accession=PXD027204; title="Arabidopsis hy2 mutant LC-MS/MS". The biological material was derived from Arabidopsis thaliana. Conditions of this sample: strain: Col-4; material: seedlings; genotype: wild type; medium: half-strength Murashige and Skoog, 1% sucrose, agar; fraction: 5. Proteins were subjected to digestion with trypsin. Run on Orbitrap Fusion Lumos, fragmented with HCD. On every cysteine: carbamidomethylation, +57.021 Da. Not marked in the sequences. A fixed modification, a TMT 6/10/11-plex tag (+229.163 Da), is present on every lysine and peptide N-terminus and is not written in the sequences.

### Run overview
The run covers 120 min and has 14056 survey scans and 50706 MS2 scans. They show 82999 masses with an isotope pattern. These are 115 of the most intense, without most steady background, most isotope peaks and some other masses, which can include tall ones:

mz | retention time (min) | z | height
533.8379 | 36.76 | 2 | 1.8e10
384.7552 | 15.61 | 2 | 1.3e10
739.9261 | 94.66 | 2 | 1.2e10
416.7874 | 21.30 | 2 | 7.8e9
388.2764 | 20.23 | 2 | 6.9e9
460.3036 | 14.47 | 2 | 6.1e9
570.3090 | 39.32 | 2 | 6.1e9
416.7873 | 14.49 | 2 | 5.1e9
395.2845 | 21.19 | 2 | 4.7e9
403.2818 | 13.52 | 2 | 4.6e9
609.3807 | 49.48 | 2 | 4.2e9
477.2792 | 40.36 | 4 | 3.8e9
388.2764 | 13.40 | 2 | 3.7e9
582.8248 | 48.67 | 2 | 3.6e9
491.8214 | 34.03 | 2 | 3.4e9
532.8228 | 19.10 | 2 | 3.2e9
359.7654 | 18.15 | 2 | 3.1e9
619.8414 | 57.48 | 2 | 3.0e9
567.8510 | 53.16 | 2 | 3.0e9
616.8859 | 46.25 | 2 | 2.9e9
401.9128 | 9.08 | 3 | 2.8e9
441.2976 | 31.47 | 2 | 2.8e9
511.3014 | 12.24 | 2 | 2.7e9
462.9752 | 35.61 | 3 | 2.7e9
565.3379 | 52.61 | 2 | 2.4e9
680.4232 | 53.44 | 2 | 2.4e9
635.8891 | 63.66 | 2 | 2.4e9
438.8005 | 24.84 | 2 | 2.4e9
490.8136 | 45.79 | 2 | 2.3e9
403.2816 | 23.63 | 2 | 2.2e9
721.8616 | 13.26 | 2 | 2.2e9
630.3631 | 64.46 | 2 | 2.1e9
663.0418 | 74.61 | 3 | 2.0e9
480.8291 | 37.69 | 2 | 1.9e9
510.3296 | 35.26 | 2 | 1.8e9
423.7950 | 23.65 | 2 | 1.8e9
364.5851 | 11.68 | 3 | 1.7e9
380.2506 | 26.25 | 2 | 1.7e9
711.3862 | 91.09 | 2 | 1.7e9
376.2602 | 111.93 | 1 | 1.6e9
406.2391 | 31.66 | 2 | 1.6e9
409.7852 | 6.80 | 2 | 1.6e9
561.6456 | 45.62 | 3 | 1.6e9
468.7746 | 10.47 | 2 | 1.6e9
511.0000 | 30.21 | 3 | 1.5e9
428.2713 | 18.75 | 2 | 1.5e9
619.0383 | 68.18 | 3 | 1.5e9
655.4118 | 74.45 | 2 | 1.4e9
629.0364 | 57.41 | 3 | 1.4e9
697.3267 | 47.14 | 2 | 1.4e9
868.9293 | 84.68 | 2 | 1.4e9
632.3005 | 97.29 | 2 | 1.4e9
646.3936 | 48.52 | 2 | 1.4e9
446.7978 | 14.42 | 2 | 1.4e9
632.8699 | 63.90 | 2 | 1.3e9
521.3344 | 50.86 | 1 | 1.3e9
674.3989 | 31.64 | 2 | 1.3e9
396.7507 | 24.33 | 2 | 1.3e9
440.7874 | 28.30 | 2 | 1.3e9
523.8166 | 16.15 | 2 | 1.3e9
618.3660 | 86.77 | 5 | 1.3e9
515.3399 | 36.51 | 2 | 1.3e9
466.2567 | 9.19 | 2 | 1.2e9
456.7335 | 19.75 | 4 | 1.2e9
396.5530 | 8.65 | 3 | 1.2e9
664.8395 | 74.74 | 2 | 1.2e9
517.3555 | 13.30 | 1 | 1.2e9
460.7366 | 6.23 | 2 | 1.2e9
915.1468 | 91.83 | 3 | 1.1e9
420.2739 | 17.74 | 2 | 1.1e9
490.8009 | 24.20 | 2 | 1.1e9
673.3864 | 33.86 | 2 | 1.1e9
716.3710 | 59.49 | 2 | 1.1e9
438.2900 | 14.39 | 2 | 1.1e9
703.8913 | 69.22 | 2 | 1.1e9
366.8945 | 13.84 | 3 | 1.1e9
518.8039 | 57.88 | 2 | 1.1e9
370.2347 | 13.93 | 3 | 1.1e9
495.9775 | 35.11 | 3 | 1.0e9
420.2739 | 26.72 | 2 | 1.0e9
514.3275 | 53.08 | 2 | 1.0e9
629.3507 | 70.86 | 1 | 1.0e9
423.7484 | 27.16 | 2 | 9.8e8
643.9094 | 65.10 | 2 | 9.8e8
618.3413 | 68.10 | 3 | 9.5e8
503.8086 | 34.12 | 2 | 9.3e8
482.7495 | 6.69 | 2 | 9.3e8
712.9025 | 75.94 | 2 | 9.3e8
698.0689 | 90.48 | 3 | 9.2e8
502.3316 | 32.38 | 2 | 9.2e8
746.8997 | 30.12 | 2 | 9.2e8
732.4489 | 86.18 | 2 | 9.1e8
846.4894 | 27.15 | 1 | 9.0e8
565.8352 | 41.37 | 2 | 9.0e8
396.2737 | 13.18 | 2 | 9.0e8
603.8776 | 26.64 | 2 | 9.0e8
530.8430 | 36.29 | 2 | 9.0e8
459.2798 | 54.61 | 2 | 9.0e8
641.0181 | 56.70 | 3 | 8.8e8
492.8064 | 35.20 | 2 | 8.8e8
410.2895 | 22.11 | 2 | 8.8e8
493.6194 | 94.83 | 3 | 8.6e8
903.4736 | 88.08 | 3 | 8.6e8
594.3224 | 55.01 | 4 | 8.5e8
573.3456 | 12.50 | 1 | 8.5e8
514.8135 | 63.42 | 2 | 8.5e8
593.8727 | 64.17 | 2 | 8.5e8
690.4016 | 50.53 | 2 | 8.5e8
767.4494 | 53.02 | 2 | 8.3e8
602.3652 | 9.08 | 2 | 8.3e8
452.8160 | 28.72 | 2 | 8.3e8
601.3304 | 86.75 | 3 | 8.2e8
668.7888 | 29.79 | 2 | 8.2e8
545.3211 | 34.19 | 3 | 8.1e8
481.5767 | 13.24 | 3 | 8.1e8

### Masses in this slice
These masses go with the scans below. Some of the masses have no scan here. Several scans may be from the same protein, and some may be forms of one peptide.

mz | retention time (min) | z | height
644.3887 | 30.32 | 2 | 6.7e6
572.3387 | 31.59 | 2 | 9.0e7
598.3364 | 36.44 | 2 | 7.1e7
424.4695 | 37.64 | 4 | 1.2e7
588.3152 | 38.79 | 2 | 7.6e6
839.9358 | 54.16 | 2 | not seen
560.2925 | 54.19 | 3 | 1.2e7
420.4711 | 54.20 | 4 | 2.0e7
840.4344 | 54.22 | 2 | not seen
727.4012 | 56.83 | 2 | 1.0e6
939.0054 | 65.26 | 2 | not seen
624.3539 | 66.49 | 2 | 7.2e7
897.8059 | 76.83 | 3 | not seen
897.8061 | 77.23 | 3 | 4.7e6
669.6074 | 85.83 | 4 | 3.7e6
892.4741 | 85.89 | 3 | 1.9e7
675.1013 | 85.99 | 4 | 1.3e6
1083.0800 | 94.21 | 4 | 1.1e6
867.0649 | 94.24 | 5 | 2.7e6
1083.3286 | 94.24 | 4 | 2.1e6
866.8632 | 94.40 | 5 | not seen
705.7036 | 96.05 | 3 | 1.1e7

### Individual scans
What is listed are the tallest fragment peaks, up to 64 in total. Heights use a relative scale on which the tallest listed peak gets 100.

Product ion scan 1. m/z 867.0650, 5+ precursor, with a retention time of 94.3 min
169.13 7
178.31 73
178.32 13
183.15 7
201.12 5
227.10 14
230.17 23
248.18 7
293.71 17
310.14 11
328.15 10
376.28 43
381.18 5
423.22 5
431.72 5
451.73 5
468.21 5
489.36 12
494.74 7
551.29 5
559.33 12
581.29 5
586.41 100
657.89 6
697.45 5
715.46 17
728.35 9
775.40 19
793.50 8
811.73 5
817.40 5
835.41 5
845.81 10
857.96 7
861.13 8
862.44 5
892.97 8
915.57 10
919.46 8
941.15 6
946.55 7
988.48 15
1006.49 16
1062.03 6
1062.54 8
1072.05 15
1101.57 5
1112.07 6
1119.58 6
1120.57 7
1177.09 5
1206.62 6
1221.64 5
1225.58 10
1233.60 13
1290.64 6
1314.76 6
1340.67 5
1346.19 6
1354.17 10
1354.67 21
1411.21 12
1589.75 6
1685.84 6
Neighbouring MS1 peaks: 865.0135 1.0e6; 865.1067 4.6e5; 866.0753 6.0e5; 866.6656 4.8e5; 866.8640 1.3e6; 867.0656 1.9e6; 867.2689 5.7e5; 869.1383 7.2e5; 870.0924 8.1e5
Possible peptides:
#1 DTITDSGSISNNDDTKVEDLQLPVPETASLEPIK as its M+2 isotope, probability 85%
Peak assignments:
* 586.41 = y3
* 376.28 = y1
* 230.17 = intact tag
* 1354.67 = b21++ isotope
* 775.40 = b5
* 293.71 = y3++
* 715.46 = y4
* 1006.49 = b8
* 988.48 = b8-H2O
* 227.10 = int PE
* 1233.60 = b19++
* 489.36 = y2
* 559.33 = b3
* 310.14 = int PET-H2O
* 915.57 = y6
* 1354.17 = b21++
* 328.15 = int PET
* 1062.54 = b16++ isotope
* 919.46 = b7
* 1119.58 = b9
* 1062.03 = b16++
* 697.45 = y4-H2O
* 201.12 = int SI
* 862.44 = b6
* 1101.57 = b9-H2O
* 423.22 = int PVPE

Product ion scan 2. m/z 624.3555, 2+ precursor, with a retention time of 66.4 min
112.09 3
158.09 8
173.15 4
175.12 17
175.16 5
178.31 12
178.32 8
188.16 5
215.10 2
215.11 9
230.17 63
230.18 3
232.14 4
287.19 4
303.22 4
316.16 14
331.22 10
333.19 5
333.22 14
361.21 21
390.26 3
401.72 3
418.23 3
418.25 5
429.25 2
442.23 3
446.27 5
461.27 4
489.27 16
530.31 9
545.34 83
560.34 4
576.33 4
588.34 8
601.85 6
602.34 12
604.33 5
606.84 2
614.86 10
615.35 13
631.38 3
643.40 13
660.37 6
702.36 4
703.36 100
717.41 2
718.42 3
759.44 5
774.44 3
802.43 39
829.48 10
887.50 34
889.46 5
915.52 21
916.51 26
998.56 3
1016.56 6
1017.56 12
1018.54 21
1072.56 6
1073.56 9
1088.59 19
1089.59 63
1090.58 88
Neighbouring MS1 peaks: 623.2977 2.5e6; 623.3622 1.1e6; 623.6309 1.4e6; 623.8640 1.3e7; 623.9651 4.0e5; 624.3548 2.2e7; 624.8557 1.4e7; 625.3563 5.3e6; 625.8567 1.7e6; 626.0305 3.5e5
Possible peptides:
#1 MGAVDVLTGR, probability 99%
Peak assignments:
* 703.36 = b5
* 545.34 = y5
* 230.17 = intact tag
* 802.43 = b6
* 887.50 = y9
* 361.21 = b1
* 915.52 = b7
* 175.12 = y1
* 489.27 = b3
* 333.22 = a1
* 316.16 = y3-NH3
* 615.35 = parent-H2O++
* 215.11 = y2-NH3
* 588.34 = b4
* 158.09 = y1-NH3
* 1016.56 = b8
* 660.37 = y6
* 333.19 = y3
* 759.44 = y7
* 446.27 = y4
* 232.14 = y2
* 461.27 = a3
* 560.34 = a4
* 418.23 = b2
* 774.44 = a6
* 998.56 = b8-H2O
* 112.09 = immonium R-NH3
* 215.10 = int VD
* 429.25 = y4-NH3

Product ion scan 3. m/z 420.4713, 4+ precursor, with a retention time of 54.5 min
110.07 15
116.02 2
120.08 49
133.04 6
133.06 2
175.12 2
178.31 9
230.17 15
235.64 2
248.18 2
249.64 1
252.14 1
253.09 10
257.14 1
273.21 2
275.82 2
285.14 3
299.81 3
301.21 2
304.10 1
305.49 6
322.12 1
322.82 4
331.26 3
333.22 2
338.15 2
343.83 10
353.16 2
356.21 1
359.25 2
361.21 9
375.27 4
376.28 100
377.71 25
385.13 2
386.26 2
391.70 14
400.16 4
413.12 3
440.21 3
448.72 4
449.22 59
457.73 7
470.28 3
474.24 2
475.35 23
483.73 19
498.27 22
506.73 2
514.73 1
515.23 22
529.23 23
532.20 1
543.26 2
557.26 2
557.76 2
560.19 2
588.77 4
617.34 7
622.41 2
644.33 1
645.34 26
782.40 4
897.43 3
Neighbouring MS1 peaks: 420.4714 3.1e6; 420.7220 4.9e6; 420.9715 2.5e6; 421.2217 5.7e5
Possible peptides:
#1 MHFHDCFVK, probability 99%
Peak assignments:
* 376.28 = y1
* 449.22 = b5++
* 120.08 = immonium F
* 645.34 = b3
* 529.23 = b6++
* 475.35 = y2
* 498.27 = b2
* 110.07 = immonium H
* 230.17 = intact tag
* 391.70 = b4++
* 253.09 = int HD
* 361.21 = b1
* 617.34 = a3
* 133.04 = immonium C(cam)
* 400.16 = int FHD
* 782.40 = b4
* 470.28 = a2
* 299.81 = b5+++
* 285.14 = int HF
* 413.12 = int HDC
* 440.21 = b5-H2O++
* 897.43 = b5
* 359.25 = y1-NH3
* 560.19 = int FHDC
* 622.41 = y3
* 333.22 = a1
* 353.16 = b6+++
* 257.14 = int HF-CO
* 249.64 = b2++

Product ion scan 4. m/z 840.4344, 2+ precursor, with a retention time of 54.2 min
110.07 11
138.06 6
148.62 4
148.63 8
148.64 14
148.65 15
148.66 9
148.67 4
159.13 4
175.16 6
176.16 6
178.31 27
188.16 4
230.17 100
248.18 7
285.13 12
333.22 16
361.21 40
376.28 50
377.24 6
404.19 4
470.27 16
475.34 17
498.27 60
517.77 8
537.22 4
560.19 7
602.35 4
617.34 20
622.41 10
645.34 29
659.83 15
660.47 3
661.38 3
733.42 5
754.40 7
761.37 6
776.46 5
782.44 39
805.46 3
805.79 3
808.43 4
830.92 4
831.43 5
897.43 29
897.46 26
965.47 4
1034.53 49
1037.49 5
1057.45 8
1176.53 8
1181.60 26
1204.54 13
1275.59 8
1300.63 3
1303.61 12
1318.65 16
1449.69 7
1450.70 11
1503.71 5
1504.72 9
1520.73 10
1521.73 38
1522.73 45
Possible peptides:
#1 MHFHDCFVK as its M+1 isotope, probability 99%
Peak assignments:
* 230.17 = intact tag
* 498.27 = b2
* 376.28 = y1
* 1034.53 = y6
* 361.21 = b1
* 782.44 = y4
* 645.34 = b3
* 897.43 = b5
* 1181.60 = y7
* 897.46 = y5
* 617.34 = a3
* 475.34 = y2
* 333.22 = a1
* 1318.65 = y8
* 470.27 = a2
* 659.83 = y8++
* 285.13 = int HF
* 110.07 = immonium H
* 622.41 = y3
* 517.77 = y6++
* 1057.45 = b6
* 560.19 = int FHDC
* 537.22 = int HFHD
* 830.92 = parent-H2O++

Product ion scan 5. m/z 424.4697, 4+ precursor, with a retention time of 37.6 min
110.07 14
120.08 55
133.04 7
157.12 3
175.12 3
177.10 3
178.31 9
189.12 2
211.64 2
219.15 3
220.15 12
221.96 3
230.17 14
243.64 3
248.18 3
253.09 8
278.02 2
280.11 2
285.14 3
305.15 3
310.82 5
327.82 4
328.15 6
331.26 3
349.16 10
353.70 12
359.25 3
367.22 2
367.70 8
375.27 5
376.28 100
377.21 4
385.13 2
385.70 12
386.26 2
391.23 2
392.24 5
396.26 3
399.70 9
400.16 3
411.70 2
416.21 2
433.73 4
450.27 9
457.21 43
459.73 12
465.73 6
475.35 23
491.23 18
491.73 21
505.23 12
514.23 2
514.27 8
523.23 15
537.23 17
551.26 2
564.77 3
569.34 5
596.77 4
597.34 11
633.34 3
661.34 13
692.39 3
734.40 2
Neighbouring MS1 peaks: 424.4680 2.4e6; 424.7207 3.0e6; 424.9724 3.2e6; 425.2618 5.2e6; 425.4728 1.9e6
Compared with scan 3, this peptide measures about 15.99 Da heavier. The peaks in common include that scan's y1 and y2. Shifted by that mass, divided by the ion's charge: that scan's b1 to 377.21, b2 to 514.27, b3 to 661.34, b4++ to 399.70, b5++ to 457.21.
Possible peptides:
#1 M[+15.9949]HFHDCFVK, probability 99%
Peak assignments:
* 376.28 = y1
* 120.08 = immonium F
* 457.21 = b5++
* 475.35 = y2
* 537.23 = b6++
* 230.17 = intact tag
* 110.07 = immonium H
* 661.34 = b3
* 597.34 = b3-CH4SO
* 450.27 = b2-CH4SO
* 399.70 = b4++
* 514.27 = b2
* 253.09 = int HD
* 133.04 = immonium C(cam)
* 377.21 = b1
* 305.15 = b5+++
* 359.25 = y1-NH3
* 400.16 = int FHD
* 285.14 = int HF
* 633.34 = a3
* 734.40 = b4-CH4SO

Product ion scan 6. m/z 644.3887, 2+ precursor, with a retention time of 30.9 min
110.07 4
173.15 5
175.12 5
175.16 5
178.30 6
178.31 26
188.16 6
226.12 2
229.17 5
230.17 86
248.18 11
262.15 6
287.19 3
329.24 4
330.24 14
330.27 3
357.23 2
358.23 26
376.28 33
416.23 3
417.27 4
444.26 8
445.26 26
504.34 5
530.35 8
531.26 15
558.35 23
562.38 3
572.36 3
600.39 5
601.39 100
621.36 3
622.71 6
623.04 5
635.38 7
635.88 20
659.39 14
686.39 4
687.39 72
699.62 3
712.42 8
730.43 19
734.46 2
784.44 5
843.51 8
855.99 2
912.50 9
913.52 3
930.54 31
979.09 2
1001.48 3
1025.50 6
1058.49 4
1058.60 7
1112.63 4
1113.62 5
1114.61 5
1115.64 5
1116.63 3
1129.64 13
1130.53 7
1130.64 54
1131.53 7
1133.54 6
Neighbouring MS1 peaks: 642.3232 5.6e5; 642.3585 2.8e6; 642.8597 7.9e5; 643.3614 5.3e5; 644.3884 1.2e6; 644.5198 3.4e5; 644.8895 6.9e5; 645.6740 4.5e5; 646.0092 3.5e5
Possible peptides:
#1 QSLEPQK, probability 99%
Peak assignments:
* 601.39 = y3
* 230.17 = intact tag
* 687.39 = b4
* 376.28 = y1
* 930.54 = y6
* 358.23 = b1
* 445.26 = b2
* 558.35 = b3
* 635.88 = parent-NH3++
* 730.43 = y4
* 659.39 = a4
* 330.24 = a1
* 912.50 = b6
* 530.35 = a3
* 712.42 = y4-H2O
* 843.51 = y5
* 635.38 = parent-H2O++
* 504.34 = y2
* 784.44 = b5
* 417.27 = a2
* 913.52 = y6-NH3
* 226.12 = int PQ

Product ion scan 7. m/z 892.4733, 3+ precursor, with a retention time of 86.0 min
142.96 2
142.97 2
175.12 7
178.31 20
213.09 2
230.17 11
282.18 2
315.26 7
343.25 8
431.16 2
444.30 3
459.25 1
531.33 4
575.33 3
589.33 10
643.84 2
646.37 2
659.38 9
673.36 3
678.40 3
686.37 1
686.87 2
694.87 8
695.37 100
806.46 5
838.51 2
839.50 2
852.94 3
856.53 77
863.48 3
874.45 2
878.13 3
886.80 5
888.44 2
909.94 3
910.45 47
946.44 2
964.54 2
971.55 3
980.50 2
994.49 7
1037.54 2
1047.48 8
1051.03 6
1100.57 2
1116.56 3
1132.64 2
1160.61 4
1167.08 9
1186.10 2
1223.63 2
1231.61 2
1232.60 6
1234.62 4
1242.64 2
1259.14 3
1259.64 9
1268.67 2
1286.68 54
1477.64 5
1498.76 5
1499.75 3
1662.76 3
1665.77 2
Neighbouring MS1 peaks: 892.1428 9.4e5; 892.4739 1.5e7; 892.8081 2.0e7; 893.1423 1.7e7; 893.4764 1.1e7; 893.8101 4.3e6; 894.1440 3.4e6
Possible peptides:
#1 ITSFQGTGRPDPSMDPALVTSLR, probability 99%
Peak assignments:
* 695.37 = b11++
* 856.53 = y8
* 1286.68 = y12
* 910.45 = b15++
* 230.17 = intact tag
* 589.33 = b9++
* 1167.08 = y22++
* 343.25 = b1
* 175.12 = y1
* 315.26 = a1
* 994.49 = b17++
* 1051.03 = b18++
* 1498.76 = y14
* 886.80 = parent-NH3+++
* 806.46 = b5
* 531.33 = b3
* 1116.56 = y21++
* 863.48 = b6
* 678.40 = b4
* 852.94 = b14++
* 971.55 = y9
* 444.30 = b2
* 1268.67 = y12-H2O
* 431.16 = int DPSM
* 838.51 = y8-H2O
* 213.09 = int PD
* 282.18 = int PAL
* 1242.64 = b22-NH3++
* 643.84 = y12++
* 1186.10 = b21-NH3++
* 839.50 = y8-NH3
* 686.87 = b11-H2O++ isotope
* 1100.57 = b19++
* 964.54 = b7
* 686.37 = b11-H2O++
* 459.25 = y4-NH3

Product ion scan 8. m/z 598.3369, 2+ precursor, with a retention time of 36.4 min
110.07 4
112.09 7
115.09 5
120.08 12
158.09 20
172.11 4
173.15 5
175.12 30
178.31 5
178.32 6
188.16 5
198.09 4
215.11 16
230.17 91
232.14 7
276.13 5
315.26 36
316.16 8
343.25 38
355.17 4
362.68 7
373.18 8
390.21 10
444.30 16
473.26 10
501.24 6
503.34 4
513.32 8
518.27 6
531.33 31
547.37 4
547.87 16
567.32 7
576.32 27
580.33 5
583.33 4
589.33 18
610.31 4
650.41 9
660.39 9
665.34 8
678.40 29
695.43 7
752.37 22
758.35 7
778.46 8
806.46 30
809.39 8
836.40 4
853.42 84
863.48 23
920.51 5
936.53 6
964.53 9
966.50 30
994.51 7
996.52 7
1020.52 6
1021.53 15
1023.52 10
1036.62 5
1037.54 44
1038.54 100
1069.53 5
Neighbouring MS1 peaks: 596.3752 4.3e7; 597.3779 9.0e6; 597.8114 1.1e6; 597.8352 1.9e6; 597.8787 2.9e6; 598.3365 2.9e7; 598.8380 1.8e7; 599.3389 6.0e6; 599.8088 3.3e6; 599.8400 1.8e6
Against scan 7, the neutral mass is about 1479.74 Da lighter. Recurring here: that scan's b1, b2, b3, b4, b5, b6, b7 and y1.
Possible peptides:
#1 ITSFQGTGR, probability 99%
Peak assignments:
* 230.17 = intact tag
* 853.42 = y8
* 343.25 = b1
* 315.26 = a1
* 531.33 = b3
* 175.12 = y1
* 806.46 = b5
* 678.40 = b4
* 863.48 = b6
* 752.37 = y7
* 158.09 = y1-NH3
* 589.33 = parent-H2O++
* 215.11 = y2-NH3
* 444.30 = b2
* 120.08 = immonium F
* 390.21 = y4
* 650.41 = a4
* 964.53 = b7
* 660.39 = b4-H2O
* 316.16 = y3-NH3
* 665.34 = y6
* 778.46 = a5
* 513.32 = b3-H2O
* 373.18 = y4-NH3
* 232.14 = y2
* 112.09 = immonium R-NH3
* 518.27 = y5
* 936.53 = a7
* 501.24 = y5-NH3
* 276.13 = int FQ
* 836.40 = y8-NH3
* 503.34 = a3

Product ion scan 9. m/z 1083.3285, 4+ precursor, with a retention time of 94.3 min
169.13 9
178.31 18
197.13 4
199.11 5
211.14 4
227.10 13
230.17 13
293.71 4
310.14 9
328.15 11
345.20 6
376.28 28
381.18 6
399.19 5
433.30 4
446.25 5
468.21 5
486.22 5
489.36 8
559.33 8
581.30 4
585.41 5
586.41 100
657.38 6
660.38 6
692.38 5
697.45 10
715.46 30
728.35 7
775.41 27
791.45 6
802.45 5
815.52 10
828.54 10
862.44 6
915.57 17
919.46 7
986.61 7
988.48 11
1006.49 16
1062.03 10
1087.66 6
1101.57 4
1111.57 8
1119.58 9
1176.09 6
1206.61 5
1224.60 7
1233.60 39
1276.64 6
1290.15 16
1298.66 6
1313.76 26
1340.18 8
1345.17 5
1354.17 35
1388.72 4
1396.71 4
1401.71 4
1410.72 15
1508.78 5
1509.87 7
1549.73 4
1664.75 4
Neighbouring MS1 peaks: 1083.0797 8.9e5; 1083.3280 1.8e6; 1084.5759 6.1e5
Possible peptides:
#1 DTITDSGSISNNDDTKVEDLQLPVPETASLEPIK as its M+1 isotope, probability 99%
Peak assignments:
* 586.41 = y3
* 1233.60 = b19++
* 1354.17 = b21++
* 715.46 = y4
* 376.28 = y1
* 775.41 = b5
* 1313.76 = y10
* 915.57 = y6
* 1290.15 = b20++
* 1006.49 = b8
* 1410.72 = b22++
* 230.17 = intact tag
* 227.10 = int PE
* 328.15 = int PET
* 988.48 = b8-H2O
* 828.54 = y5
* 697.45 = y4-H2O
* 1062.03 = b16++
* 1119.58 = b9
* 169.13 = int PV-CO
* 310.14 = int PET-H2O
* 1111.57 = b17++
* 559.33 = b3
* 489.36 = y2
* 986.61 = y7
* 1509.87 = y12
* 1224.60 = b19-H2O++
* 919.46 = b7
* 1176.09 = b18++
* 660.38 = b4
* 862.44 = b6
* 345.20 = b1
* 657.38 = y10++
* 1087.66 = y8
* 486.22 = int EDLQ
* 399.19 = int PETA
* 1345.17 = b21-H2O++
* 446.25 = b2
* 1508.78 = b24++
* 199.11 = int PE-CO
* 1206.61 = b10
* 1101.57 = b9-H2O
* 211.14 = int LP
* 293.71 = y3++
* 197.13 = int PV
* 1664.75 = b14
* 1401.71 = b22-H2O++
* 1549.73 = b13

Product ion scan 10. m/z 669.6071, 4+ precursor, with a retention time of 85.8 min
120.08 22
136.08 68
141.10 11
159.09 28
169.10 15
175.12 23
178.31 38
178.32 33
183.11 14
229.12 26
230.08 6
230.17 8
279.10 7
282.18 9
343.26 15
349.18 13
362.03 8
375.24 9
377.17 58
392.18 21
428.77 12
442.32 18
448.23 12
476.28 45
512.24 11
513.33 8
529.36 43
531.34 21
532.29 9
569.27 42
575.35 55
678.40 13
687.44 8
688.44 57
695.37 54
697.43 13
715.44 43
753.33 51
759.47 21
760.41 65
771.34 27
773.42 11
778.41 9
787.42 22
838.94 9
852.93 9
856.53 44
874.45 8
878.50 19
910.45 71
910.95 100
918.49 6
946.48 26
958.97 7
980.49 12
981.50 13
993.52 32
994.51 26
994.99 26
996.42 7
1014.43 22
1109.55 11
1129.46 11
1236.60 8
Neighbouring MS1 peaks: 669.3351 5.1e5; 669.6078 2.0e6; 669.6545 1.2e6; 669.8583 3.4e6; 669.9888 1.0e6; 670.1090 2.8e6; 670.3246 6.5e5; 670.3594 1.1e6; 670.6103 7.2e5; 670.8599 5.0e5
Same neutral mass as scan 7, in a different charge state and at about the same time. Shared peaks include scan 7's b1, b3, b4, b11++, b14++, b15++, y1 and y8.
Possible peptides:
#1 ITSFQGTGRPDPSMDPALVTSLR, probability 99%
Peak assignments:
* 910.95 = b15++ isotope
* 910.45 = b15++
* 688.44 = y6
* 575.35 = y5
* 695.37 = b11++
* 476.28 = y4
* 856.53 = y8
* 175.12 = y1
* 120.08 = immonium F
* 787.42 = b13++
* 531.34 = b3
* 759.47 = y7
* 343.26 = b1
* 678.40 = b4
* 428.77 = y8++
* 282.18 = int PAL
* 778.41 = b13-H2O++
* 852.93 = b14++
* 375.24 = y3
* 230.17 = intact tag
* 513.33 = b3-H2O
* 958.97 = b16++

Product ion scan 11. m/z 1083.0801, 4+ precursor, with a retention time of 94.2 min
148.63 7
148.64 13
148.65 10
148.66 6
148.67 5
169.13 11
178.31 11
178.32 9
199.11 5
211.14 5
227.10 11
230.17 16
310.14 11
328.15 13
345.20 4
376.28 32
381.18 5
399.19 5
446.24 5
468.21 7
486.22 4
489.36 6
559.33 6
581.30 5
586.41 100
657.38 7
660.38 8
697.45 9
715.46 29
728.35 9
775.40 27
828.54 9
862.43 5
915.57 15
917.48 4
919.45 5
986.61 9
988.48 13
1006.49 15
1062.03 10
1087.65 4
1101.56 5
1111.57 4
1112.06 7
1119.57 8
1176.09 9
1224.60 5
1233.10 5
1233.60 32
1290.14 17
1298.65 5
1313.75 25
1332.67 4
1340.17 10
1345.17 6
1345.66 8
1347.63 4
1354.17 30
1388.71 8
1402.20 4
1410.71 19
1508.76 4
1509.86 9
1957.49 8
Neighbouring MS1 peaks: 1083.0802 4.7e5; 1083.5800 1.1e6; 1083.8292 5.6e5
Possible peptides:
#1 DTITDSGSISNNDDTKVEDLQLPVPETASLEPIK, probability 99%
Peak assignments:
* 586.41 = y3
* 1233.60 = b19++
* 376.28 = y1
* 1354.17 = b21++
* 715.46 = y4
* 775.40 = b5
* 1313.75 = y10
* 1410.71 = b22++
* 1290.14 = b20++
* 230.17 = intact tag
* 915.57 = y6
* 1006.49 = b8
* 988.48 = b8-H2O
* 328.15 = int PET
* 227.10 = int PE
* 310.14 = int PET-H2O
* 1062.03 = b16++
* 1176.09 = b18++
* 697.45 = y4-H2O
* 828.54 = y5
* 1509.86 = y12
* 986.61 = y7
* 1119.57 = b9
* 1345.66 = b21-NH3++
* 660.38 = b4
* 657.38 = y10++
* 1112.06 = b17++ isotope
* 489.36 = y2
* 559.33 = b3
* 1345.17 = b21-H2O++
* 1224.60 = b19-H2O++
* 446.24 = b2
* 399.19 = int PETA
* 1101.56 = b9-H2O
* 211.14 = int LP
* 199.11 = int PE-CO
* 919.45 = b7
* 862.43 = b6
* 486.22 = int EDLQ
* 1087.65 = y8
* 1402.20 = b22-NH3++
* 345.20 = b1
* 1508.76 = b24++
* 1111.57 = b17++

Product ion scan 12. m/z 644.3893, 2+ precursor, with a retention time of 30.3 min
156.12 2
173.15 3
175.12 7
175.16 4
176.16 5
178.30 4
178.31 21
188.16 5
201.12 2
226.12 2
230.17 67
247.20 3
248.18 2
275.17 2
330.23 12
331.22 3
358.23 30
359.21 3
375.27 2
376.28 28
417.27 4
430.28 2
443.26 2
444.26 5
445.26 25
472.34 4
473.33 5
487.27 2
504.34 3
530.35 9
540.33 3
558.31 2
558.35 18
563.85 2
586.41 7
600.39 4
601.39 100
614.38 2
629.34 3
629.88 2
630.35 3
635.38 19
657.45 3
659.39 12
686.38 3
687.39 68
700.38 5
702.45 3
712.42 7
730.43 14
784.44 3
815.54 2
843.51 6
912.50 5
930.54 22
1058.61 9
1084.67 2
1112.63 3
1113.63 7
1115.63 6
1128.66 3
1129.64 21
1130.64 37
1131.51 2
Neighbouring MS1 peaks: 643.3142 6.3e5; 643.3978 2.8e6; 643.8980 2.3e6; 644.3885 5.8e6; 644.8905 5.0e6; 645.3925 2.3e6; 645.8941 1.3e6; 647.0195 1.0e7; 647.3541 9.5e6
Same precursor as scan 6. Shared peaks include that scan's b5, b6, y1, y2, y3, y4, y5 and y6.
Possible peptides:
#1 QSLEPQK, probability 99%
Peak assignments:
* 601.39 = y3
* 687.39 = b4
* 230.17 = intact tag
* 358.23 = b1
* 376.28 = y1
* 445.26 = b2
* 930.54 = y6
* 635.38 = parent-H2O++
* 558.35 = b3
* 730.43 = y4
* 659.39 = a4
* 330.23 = a1
* 530.35 = a3
* 712.42 = y4-H2O
* 843.51 = y5
* 912.50 = b6
* 417.27 = a2
* 540.33 = b3-H2O
* 504.34 = y2
* 784.44 = b5
* 226.12 = int PQ
* 201.12 = int SL

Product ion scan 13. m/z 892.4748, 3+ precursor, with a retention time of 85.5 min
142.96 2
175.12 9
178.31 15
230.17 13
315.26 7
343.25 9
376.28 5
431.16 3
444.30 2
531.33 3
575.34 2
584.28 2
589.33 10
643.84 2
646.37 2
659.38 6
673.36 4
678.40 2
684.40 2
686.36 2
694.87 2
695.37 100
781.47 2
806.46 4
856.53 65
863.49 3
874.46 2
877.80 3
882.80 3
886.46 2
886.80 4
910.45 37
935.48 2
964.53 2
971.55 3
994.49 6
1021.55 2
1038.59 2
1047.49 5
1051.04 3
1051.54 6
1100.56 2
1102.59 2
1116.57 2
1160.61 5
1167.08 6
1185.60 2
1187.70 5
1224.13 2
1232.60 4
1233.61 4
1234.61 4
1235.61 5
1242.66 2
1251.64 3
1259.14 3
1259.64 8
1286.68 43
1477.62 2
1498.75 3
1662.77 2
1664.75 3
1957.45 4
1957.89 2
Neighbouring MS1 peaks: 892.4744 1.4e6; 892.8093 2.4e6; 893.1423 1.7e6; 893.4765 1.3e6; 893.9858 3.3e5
The same neutral mass as scan 10, at another charge and at about the same time. Recurring here: scan 10's b1, b3, b4, b11++, b15++, y1 and y8.
Possible peptides:
#1 ITSFQGTGRPDPSMDPALVTSLR, probability 99%
Peak assignments:
* 695.37 = b11++
* 856.53 = y8
* 1286.68 = y12
* 910.45 = b15++
* 230.17 = intact tag
* 589.33 = b9++
* 175.12 = y1
* 343.25 = b1
* 315.26 = a1
* 994.49 = b17++
* 1167.08 = y22++
* 1051.54 = b18++ isotope
* 806.46 = b5
* 886.80 = parent-NH3+++
* 1498.75 = y14
* 431.16 = int DPSM
* 1051.04 = b18++
* 531.33 = b3
* 971.55 = y9
* 863.49 = b6
* 686.36 = b11-H2O++
* 678.40 = b4
* 886.46 = parent-H2O+++
* 935.48 = y18++
* 1100.56 = b19++
* 444.30 = b2
* 1021.55 = b8
* 1116.57 = y21++
* 964.53 = b7
* 1185.60 = b21-H2O++
* 1102.59 = y10
* 643.84 = y12++

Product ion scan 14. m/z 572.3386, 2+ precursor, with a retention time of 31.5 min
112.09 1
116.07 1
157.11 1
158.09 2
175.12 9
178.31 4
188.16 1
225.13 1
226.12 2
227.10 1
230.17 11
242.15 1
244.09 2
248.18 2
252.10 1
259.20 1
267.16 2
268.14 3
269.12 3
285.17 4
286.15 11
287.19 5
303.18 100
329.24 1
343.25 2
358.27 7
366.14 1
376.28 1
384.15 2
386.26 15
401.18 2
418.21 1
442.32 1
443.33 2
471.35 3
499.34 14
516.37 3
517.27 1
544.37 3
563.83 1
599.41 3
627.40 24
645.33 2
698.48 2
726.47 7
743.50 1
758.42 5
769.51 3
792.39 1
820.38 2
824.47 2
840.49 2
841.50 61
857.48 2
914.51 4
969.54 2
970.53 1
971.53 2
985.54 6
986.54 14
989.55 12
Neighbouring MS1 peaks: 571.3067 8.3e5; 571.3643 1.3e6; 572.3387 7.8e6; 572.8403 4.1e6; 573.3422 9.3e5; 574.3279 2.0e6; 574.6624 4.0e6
Possible peptides:
#1 GVLQVDQR, probability 99%
Peak assignments:
* 303.18 = y2
* 841.50 = b6
* 627.40 = b4
* 386.26 = b2
* 499.34 = b3
* 230.17 = intact tag
* 286.15 = y2-NH3
* 175.12 = y1
* 726.47 = b5
* 358.27 = a2
* 758.42 = y6
* 287.19 = b1
* 285.17 = y2-H2O
* 599.41 = a4
* 471.35 = a3
* 158.09 = y1-NH3
* 698.48 = a5
* 824.47 = b6-NH3
* 244.09 = int DQ
* 857.48 = y7
* 645.33 = y5
* 401.18 = y3-NH3
* 418.21 = y3
* 157.11 = y1-H2O
* 517.27 = y4
* 259.20 = a1
* 563.83 = parent-NH3++
* 112.09 = immonium R-NH3
* 242.15 = int LQ

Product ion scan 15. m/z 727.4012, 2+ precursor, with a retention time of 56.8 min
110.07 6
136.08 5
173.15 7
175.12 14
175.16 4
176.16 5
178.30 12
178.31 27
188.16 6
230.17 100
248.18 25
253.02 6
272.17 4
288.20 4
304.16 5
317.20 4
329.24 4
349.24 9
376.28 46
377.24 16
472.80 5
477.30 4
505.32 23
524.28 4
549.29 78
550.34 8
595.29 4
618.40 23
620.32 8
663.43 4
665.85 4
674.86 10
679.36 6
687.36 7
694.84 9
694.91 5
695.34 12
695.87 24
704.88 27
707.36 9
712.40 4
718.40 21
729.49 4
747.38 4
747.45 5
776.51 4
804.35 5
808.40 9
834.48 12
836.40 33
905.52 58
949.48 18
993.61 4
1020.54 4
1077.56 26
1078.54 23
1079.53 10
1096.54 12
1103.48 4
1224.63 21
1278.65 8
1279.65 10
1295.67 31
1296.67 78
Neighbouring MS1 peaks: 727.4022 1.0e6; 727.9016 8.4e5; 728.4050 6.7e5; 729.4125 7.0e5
Possible peptides:
#1 FGDASEIEK, probability 99%
Peak assignments:
* 230.17 = intact tag
* 549.29 = b3
* 905.52 = y6
* 376.28 = y1
* 836.40 = b6
* 1077.56 = y8
* 505.32 = y2
* 618.40 = y3
* 718.40 = parent-H2O++
* 949.48 = b7
* 377.24 = b1
* 834.48 = y5
* 707.36 = b5
* 808.40 = a6
* 349.24 = a1
* 620.32 = b4
* 679.36 = a5
* 747.45 = y4
* 1020.54 = y7

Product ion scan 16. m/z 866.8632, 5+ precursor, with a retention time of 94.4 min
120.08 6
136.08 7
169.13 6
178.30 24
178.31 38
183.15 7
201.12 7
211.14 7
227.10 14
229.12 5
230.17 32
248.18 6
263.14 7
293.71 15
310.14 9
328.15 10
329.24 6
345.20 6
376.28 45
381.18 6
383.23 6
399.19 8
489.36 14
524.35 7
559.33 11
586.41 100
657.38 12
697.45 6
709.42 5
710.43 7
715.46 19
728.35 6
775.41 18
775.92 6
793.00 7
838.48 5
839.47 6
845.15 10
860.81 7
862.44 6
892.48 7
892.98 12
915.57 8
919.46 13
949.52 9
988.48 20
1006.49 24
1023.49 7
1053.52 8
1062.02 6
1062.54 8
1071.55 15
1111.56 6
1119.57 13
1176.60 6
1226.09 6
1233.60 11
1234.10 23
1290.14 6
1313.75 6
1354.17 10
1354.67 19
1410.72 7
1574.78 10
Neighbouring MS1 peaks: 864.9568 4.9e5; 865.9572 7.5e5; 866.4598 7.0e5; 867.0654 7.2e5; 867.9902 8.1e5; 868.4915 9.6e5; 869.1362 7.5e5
Possible peptides:
#1 DTITDSGSISNNDDTKVEDLQLPVPETASLEPIK as its M+1 isotope, probability 98%
Peak assignments:
* 586.41 = y3
* 376.28 = y1
* 230.17 = intact tag
* 1006.49 = b8
* 1234.10 = b19++ isotope
* 988.48 = b8-H2O
* 715.46 = y4
* 1354.67 = b21++ isotope
* 775.41 = b5
* 293.71 = y3++
* 489.36 = y2
* 227.10 = int PE
* 1119.57 = b9
* 919.46 = b7
* 657.38 = y10++
* 559.33 = b3
* 1233.60 = b19++
* 1354.17 = b21++
* 328.15 = int PET
* 310.14 = int PET-H2O
* 399.19 = int PETA
* 1053.52 = b16-NH3++
* 915.57 = y6
* 211.14 = int LP
* 201.12 = int SI
* 183.15 = int LP-CO
* 1410.72 = b22++
* 1313.75 = y10
* 1290.14 = b20++
* 1111.56 = b17++
* 345.20 = b1
* 697.45 = y4-H2O
* 862.44 = b6
* 1062.02 = b16++
* 229.12 = int VE

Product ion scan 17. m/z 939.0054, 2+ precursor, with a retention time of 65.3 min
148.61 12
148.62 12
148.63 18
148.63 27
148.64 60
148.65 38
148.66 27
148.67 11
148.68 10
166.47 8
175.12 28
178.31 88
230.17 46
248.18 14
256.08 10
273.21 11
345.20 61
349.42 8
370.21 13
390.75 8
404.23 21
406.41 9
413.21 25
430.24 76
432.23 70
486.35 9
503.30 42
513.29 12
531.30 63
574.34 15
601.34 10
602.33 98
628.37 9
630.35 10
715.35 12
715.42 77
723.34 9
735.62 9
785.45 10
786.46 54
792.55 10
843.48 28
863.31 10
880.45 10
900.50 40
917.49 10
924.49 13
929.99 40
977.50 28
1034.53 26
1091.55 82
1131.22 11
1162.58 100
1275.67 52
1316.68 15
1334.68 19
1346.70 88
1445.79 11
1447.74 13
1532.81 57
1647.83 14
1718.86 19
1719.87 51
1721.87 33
Possible peptides:
#1 DSVALAGGPSYSIPTGR, probability 99%
Peak assignments:
* 1162.58 = y12
* 602.33 = b4
* 1346.70 = y14
* 1091.55 = y11
* 715.42 = b5
* 430.24 = y4
* 432.23 = b2
* 531.30 = b3
* 345.20 = b1
* 1532.81 = y16
* 786.46 = b6
* 1275.67 = y13
* 230.17 = intact tag
* 503.30 = a3
* 900.50 = b8
* 929.99 = parent-H2O++
* 175.12 = y1
* 843.48 = b7
* 977.50 = y9
* 1034.53 = y10
* 413.21 = y4-NH3
* 404.23 = a2
* 1334.68 = b12
* 574.34 = a4
* 1316.68 = b12-H2O
* 513.29 = b3-H2O
* 630.35 = y6
* 880.45 = y8

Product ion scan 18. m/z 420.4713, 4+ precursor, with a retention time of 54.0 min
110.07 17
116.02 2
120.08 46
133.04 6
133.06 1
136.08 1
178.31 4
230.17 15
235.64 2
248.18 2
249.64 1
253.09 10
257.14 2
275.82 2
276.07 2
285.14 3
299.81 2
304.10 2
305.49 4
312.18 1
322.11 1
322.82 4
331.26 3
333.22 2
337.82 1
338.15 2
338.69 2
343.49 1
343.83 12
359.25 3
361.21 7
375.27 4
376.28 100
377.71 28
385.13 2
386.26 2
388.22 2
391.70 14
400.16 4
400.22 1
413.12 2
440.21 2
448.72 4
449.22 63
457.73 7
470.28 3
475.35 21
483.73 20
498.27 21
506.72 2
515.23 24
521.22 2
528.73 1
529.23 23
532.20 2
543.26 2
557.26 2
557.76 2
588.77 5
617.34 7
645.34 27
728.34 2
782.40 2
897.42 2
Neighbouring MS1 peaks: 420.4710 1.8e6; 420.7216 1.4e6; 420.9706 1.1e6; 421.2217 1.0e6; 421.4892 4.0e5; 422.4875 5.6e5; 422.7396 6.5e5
The same precursor as scan 3. Shared peaks include that scan's b4, b4++, b5, b5++, b5+++, b6++, y1 and y2.
Possible peptides:
#1 MHFHDCFVK, probability 99%
Peak assignments:
* 376.28 = y1
* 449.22 = b5++
* 120.08 = immonium F
* 645.34 = b3
* 529.23 = b6++
* 498.27 = b2
* 475.35 = y2
* 110.07 = immonium H
* 230.17 = intact tag
* 391.70 = b4++
* 253.09 = int HD
* 617.34 = a3
* 361.21 = b1
* 133.04 = immonium C(cam)
* 400.16 = int FHD
* 470.28 = a2
* 285.14 = int HF
* 359.25 = y1-NH3
* 413.12 = int HDC
* 897.42 = b5
* 782.40 = b4
* 299.81 = b5+++
* 257.14 = int HF-CO
* 333.22 = a1
* 276.07 = int DC
* 440.21 = b5-H2O++
* 249.64 = b2++

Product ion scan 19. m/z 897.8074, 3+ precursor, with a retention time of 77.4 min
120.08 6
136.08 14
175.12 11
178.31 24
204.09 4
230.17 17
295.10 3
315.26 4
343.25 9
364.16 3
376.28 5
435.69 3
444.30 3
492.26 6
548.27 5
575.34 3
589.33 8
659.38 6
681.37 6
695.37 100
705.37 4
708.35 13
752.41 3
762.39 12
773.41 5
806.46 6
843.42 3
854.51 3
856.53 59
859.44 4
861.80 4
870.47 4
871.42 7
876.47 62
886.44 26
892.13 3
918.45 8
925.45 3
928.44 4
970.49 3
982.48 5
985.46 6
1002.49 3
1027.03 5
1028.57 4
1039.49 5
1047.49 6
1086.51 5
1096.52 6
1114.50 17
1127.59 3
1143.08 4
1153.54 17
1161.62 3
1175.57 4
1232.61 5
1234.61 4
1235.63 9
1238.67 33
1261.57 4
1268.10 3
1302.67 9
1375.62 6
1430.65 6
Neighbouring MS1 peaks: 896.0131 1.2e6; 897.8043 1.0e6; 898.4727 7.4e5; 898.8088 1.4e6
Relative to scan 13, the neutral mass is about 16.00 Da heavier. Shared peaks include that scan's b1, b2, b5, b9++, b11++, y1 and y8. Shifted by that mass, divided by the ion's charge: scan 13's b15++ to 918.45, b17++ to 1002.49, y12 to 1302.67.
Possible peptides:
#1 ITSFQGTGRPDPSM[+15.9949]DPALVTSLR, probability 90%
Peak assignments:
* 695.37 = b11++
* 876.47 = parent-CH4SO+++
* 856.53 = y8
* 1238.67 = y12-CH4SO
* 230.17 = intact tag
* 175.12 = y1
* 343.25 = b1
* 1302.67 = y12
* 918.45 = b15++
* 589.33 = b9++
* 120.08 = immonium F
* 806.46 = b5
* 315.26 = a1
* 444.30 = b2
* 892.13 = parent-NH3+++
* 1002.49 = b17++

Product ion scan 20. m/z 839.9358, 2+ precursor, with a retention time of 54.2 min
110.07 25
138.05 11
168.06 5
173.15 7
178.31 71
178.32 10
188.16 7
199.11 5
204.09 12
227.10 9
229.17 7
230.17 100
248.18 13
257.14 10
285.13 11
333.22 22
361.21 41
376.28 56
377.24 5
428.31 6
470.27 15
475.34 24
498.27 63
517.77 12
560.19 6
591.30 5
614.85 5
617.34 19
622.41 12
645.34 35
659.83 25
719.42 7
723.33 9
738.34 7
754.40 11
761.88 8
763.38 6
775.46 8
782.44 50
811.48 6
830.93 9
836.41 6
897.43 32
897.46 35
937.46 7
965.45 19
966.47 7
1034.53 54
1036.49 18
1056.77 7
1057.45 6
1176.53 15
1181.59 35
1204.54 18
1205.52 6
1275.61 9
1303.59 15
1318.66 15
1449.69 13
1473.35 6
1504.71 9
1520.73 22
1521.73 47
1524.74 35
The same neutral mass as scan 3, at another charge and at about the same time. Recurring here: scan 3's b1, b2, b3, y1, y2 and y3.
Possible peptides:
#1 MHFHDCFVK, probability 99%
Peak assignments:
* 230.17 = intact tag
* 498.27 = b2
* 376.28 = y1
* 1034.53 = y6
* 782.44 = y4
* 361.21 = b1
* 1181.59 = y7
* 645.34 = b3
* 897.46 = y5
* 110.07 = immonium H
* 659.83 = y8++
* 475.34 = y2
* 333.22 = a1
* 617.34 = a3
* 1303.59 = b8
* 470.27 = a2
* 1318.66 = y8
* 622.41 = y3
* 517.77 = y6++
* 285.13 = int HF
* 257.14 = int HF-CO
* 830.93 = parent-H2O++
* 1057.45 = b6
* 560.19 = int FHDC
* 591.30 = y7++

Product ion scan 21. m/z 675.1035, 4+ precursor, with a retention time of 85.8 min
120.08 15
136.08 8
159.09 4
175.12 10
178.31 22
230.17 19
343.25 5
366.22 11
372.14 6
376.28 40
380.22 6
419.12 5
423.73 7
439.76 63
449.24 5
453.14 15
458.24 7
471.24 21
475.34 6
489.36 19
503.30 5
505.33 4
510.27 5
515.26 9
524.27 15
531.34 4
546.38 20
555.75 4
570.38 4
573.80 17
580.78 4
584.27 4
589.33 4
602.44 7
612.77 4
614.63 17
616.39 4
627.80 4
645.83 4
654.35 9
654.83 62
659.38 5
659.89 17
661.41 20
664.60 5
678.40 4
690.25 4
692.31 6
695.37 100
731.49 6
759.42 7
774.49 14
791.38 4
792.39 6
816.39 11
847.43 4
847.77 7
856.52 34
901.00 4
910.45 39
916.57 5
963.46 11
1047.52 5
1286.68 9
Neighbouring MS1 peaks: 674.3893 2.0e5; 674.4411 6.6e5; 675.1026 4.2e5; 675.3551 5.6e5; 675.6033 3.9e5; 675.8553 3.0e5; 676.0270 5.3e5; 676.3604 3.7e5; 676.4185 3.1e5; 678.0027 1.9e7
Possible peptides:
#1 ITSFQGTGRPDPSMDPALVTSLR and a sodium ion in place of a proton (+21.982 Da), position not fixed by the fragments, probability 40%
Peak assignments:
* 695.37 = b11++
* 654.83 = y12++
* 856.52 = y8
* 230.17 = intact tag
* 120.08 = immonium F
* 453.14 = int PSMD[+21.9819]
* 175.12 = y1
* 343.25 = b1
* 589.33 = b9++
* 531.34 = b3
* 645.83 = y12-H2O++
* 678.40 = b4

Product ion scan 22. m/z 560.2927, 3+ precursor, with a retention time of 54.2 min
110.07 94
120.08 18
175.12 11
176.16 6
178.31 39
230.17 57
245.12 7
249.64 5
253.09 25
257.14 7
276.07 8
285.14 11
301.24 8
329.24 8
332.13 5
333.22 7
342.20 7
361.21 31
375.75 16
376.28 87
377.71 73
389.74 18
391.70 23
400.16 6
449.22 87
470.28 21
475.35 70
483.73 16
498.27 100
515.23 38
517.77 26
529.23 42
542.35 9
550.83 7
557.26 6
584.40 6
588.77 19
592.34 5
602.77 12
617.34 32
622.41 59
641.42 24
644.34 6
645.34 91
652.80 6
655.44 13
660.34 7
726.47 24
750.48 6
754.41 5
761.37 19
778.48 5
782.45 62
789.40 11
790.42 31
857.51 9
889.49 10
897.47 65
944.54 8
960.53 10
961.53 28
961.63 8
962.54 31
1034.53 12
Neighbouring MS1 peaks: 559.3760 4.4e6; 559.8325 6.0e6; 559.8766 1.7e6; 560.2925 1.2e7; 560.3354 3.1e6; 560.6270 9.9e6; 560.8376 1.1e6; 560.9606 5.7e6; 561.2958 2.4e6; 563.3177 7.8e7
Same neutral mass as scan 3, in a different charge state and at about the same time. Shared peaks include that scan's b2++, b3, b4++, b5++, b6++, y1, y2 and y3.
Possible peptides:
#1 MHFHDCFVK, probability 99%
Peak assignments:
* 498.27 = b2
* 110.07 = immonium H
* 645.34 = b3
* 449.22 = b5++
* 376.28 = y1
* 475.35 = y2
* 897.47 = y5
* 782.45 = y4
* 622.41 = y3
* 230.17 = intact tag
* 529.23 = b6++
* 617.34 = a3
* 361.21 = b1
* 517.77 = y6++
* 253.09 = int HD
* 391.70 = b4++
* 470.28 = a2
* 120.08 = immonium F
* 1034.53 = y6
* 602.77 = b7++
* 285.14 = int HF
* 276.07 = int DC
* 257.14 = int HF-CO
* 333.22 = a1
* 400.16 = int FHD
* 249.64 = b2++
Another precursor seems to contribute: VGGVLAMSR, charge 2, m/z 559.83; its peaks: y1 175.12, b4 542.35, b5 655.44, b6 726.47, y8 790.42, b7 857.51

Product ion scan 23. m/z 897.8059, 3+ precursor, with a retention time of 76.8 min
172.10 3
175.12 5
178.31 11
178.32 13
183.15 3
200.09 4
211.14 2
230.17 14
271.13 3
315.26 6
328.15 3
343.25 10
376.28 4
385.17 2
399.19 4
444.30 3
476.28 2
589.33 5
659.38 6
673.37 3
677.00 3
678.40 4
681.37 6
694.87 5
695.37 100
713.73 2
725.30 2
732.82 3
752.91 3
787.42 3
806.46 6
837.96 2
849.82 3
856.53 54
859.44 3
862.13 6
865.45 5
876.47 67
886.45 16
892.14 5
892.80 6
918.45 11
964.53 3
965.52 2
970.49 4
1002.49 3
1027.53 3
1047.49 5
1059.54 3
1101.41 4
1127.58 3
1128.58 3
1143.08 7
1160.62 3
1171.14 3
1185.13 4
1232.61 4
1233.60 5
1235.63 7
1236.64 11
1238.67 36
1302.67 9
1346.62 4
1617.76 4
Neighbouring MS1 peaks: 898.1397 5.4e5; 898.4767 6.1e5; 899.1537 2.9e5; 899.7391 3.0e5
Same precursor as scan 19. The peaks in common include that scan's b5, b9++, b11++, b15++, b17++, y1, y8 and y12.
Possible peptides:
#1 ITSFQGTGRPDPSM[+15.9949]DPALVTSLR, probability 99%
Peak assignments:
* 695.37 = b11++
* 876.47 = parent-CH4SO+++
* 856.53 = y8
* 1238.67 = y12-CH4SO
* 230.17 = intact tag
* 918.45 = b15++
* 343.25 = b1
* 1302.67 = y12
* 315.26 = a1
* 806.46 = b5
* 175.12 = y1
* 589.33 = b9++
* 892.14 = parent-NH3+++
* 678.40 = b4
* 1160.62 = b9-NH3
* 1002.49 = b17++
* 964.53 = b7
* 444.30 = b2
* 787.42 = b13++
* 476.28 = y4

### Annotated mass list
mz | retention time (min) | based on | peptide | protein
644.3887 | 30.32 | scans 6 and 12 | QSLEPQK | At4g33500
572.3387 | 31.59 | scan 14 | GVLQVDQR | PER57
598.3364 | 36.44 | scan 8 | ITSFQGTGR | PER57
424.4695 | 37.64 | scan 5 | M[+15.9949]HFHDCFVK | PER57
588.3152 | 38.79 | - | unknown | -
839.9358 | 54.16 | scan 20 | MHFHDCFVK | PER57
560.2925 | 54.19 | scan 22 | MHFHDCFVK | PER57
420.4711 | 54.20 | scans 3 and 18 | MHFHDCFVK | PER57
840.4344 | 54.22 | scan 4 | MHFHDCFVK as its M+1 isotope | PER57
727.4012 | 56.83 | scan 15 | FGDASEIEK | At4g33500
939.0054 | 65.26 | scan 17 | DSVALAGGPSYSIPTGR | PER57
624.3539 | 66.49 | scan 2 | MGAVDVLTGR | PER57
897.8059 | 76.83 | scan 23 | ITSFQGTGRPDPSM[+15.9949]DPALVTSLR | PER57
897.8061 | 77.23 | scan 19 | ITSFQGTGRPDPSM[+15.9949]DPALVTSLR | PER57
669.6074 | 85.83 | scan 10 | ITSFQGTGRPDPSMDPALVTSLR | PER57
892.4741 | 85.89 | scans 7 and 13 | ITSFQGTGRPDPSMDPALVTSLR | PER57
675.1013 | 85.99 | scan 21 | ITSFQGTGRPDPSMDPALVTSLR with a sodium ion in place of a proton (+21.982 Da); the site is not settled (only a guess) | PER57, if the peptide is right
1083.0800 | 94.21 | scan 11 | DTITDSGSISNNDDTKVEDLQLPVPETASLEPIK | At4g33500
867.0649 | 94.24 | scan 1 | DTITDSGSISNNDDTKVEDLQLPVPETASLEPIK as its M+2 isotope | At4g33500
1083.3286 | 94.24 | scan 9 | DTITDSGSISNNDDTKVEDLQLPVPETASLEPIK as its M+1 isotope | At4g33500
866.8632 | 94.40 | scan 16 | DTITDSGSISNNDDTKVEDLQLPVPETASLEPIK as its M+1 isotope | At4g33500
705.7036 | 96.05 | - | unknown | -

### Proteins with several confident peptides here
- Scans 1, 6, 9, 11, 12, 15 and 16: 3 peptides of Probable protein phosphatase 2C 62 (At4g33500, Q93V88). These scans cover residues 88-96, 433-466 and 664-670 of its 724 residues.
- Scans 2, 3, 4, 5, 7, 8, 10, 13, 14, 17, 18, 19, 20, 22 and 23: 6 peptides of Peroxidase 57 (PER57, Q43729). These scans cover residues 61-69, 125-141, 199-221, 253-260 and 292-301 of its 313 residues. Scan 21 may belong here too.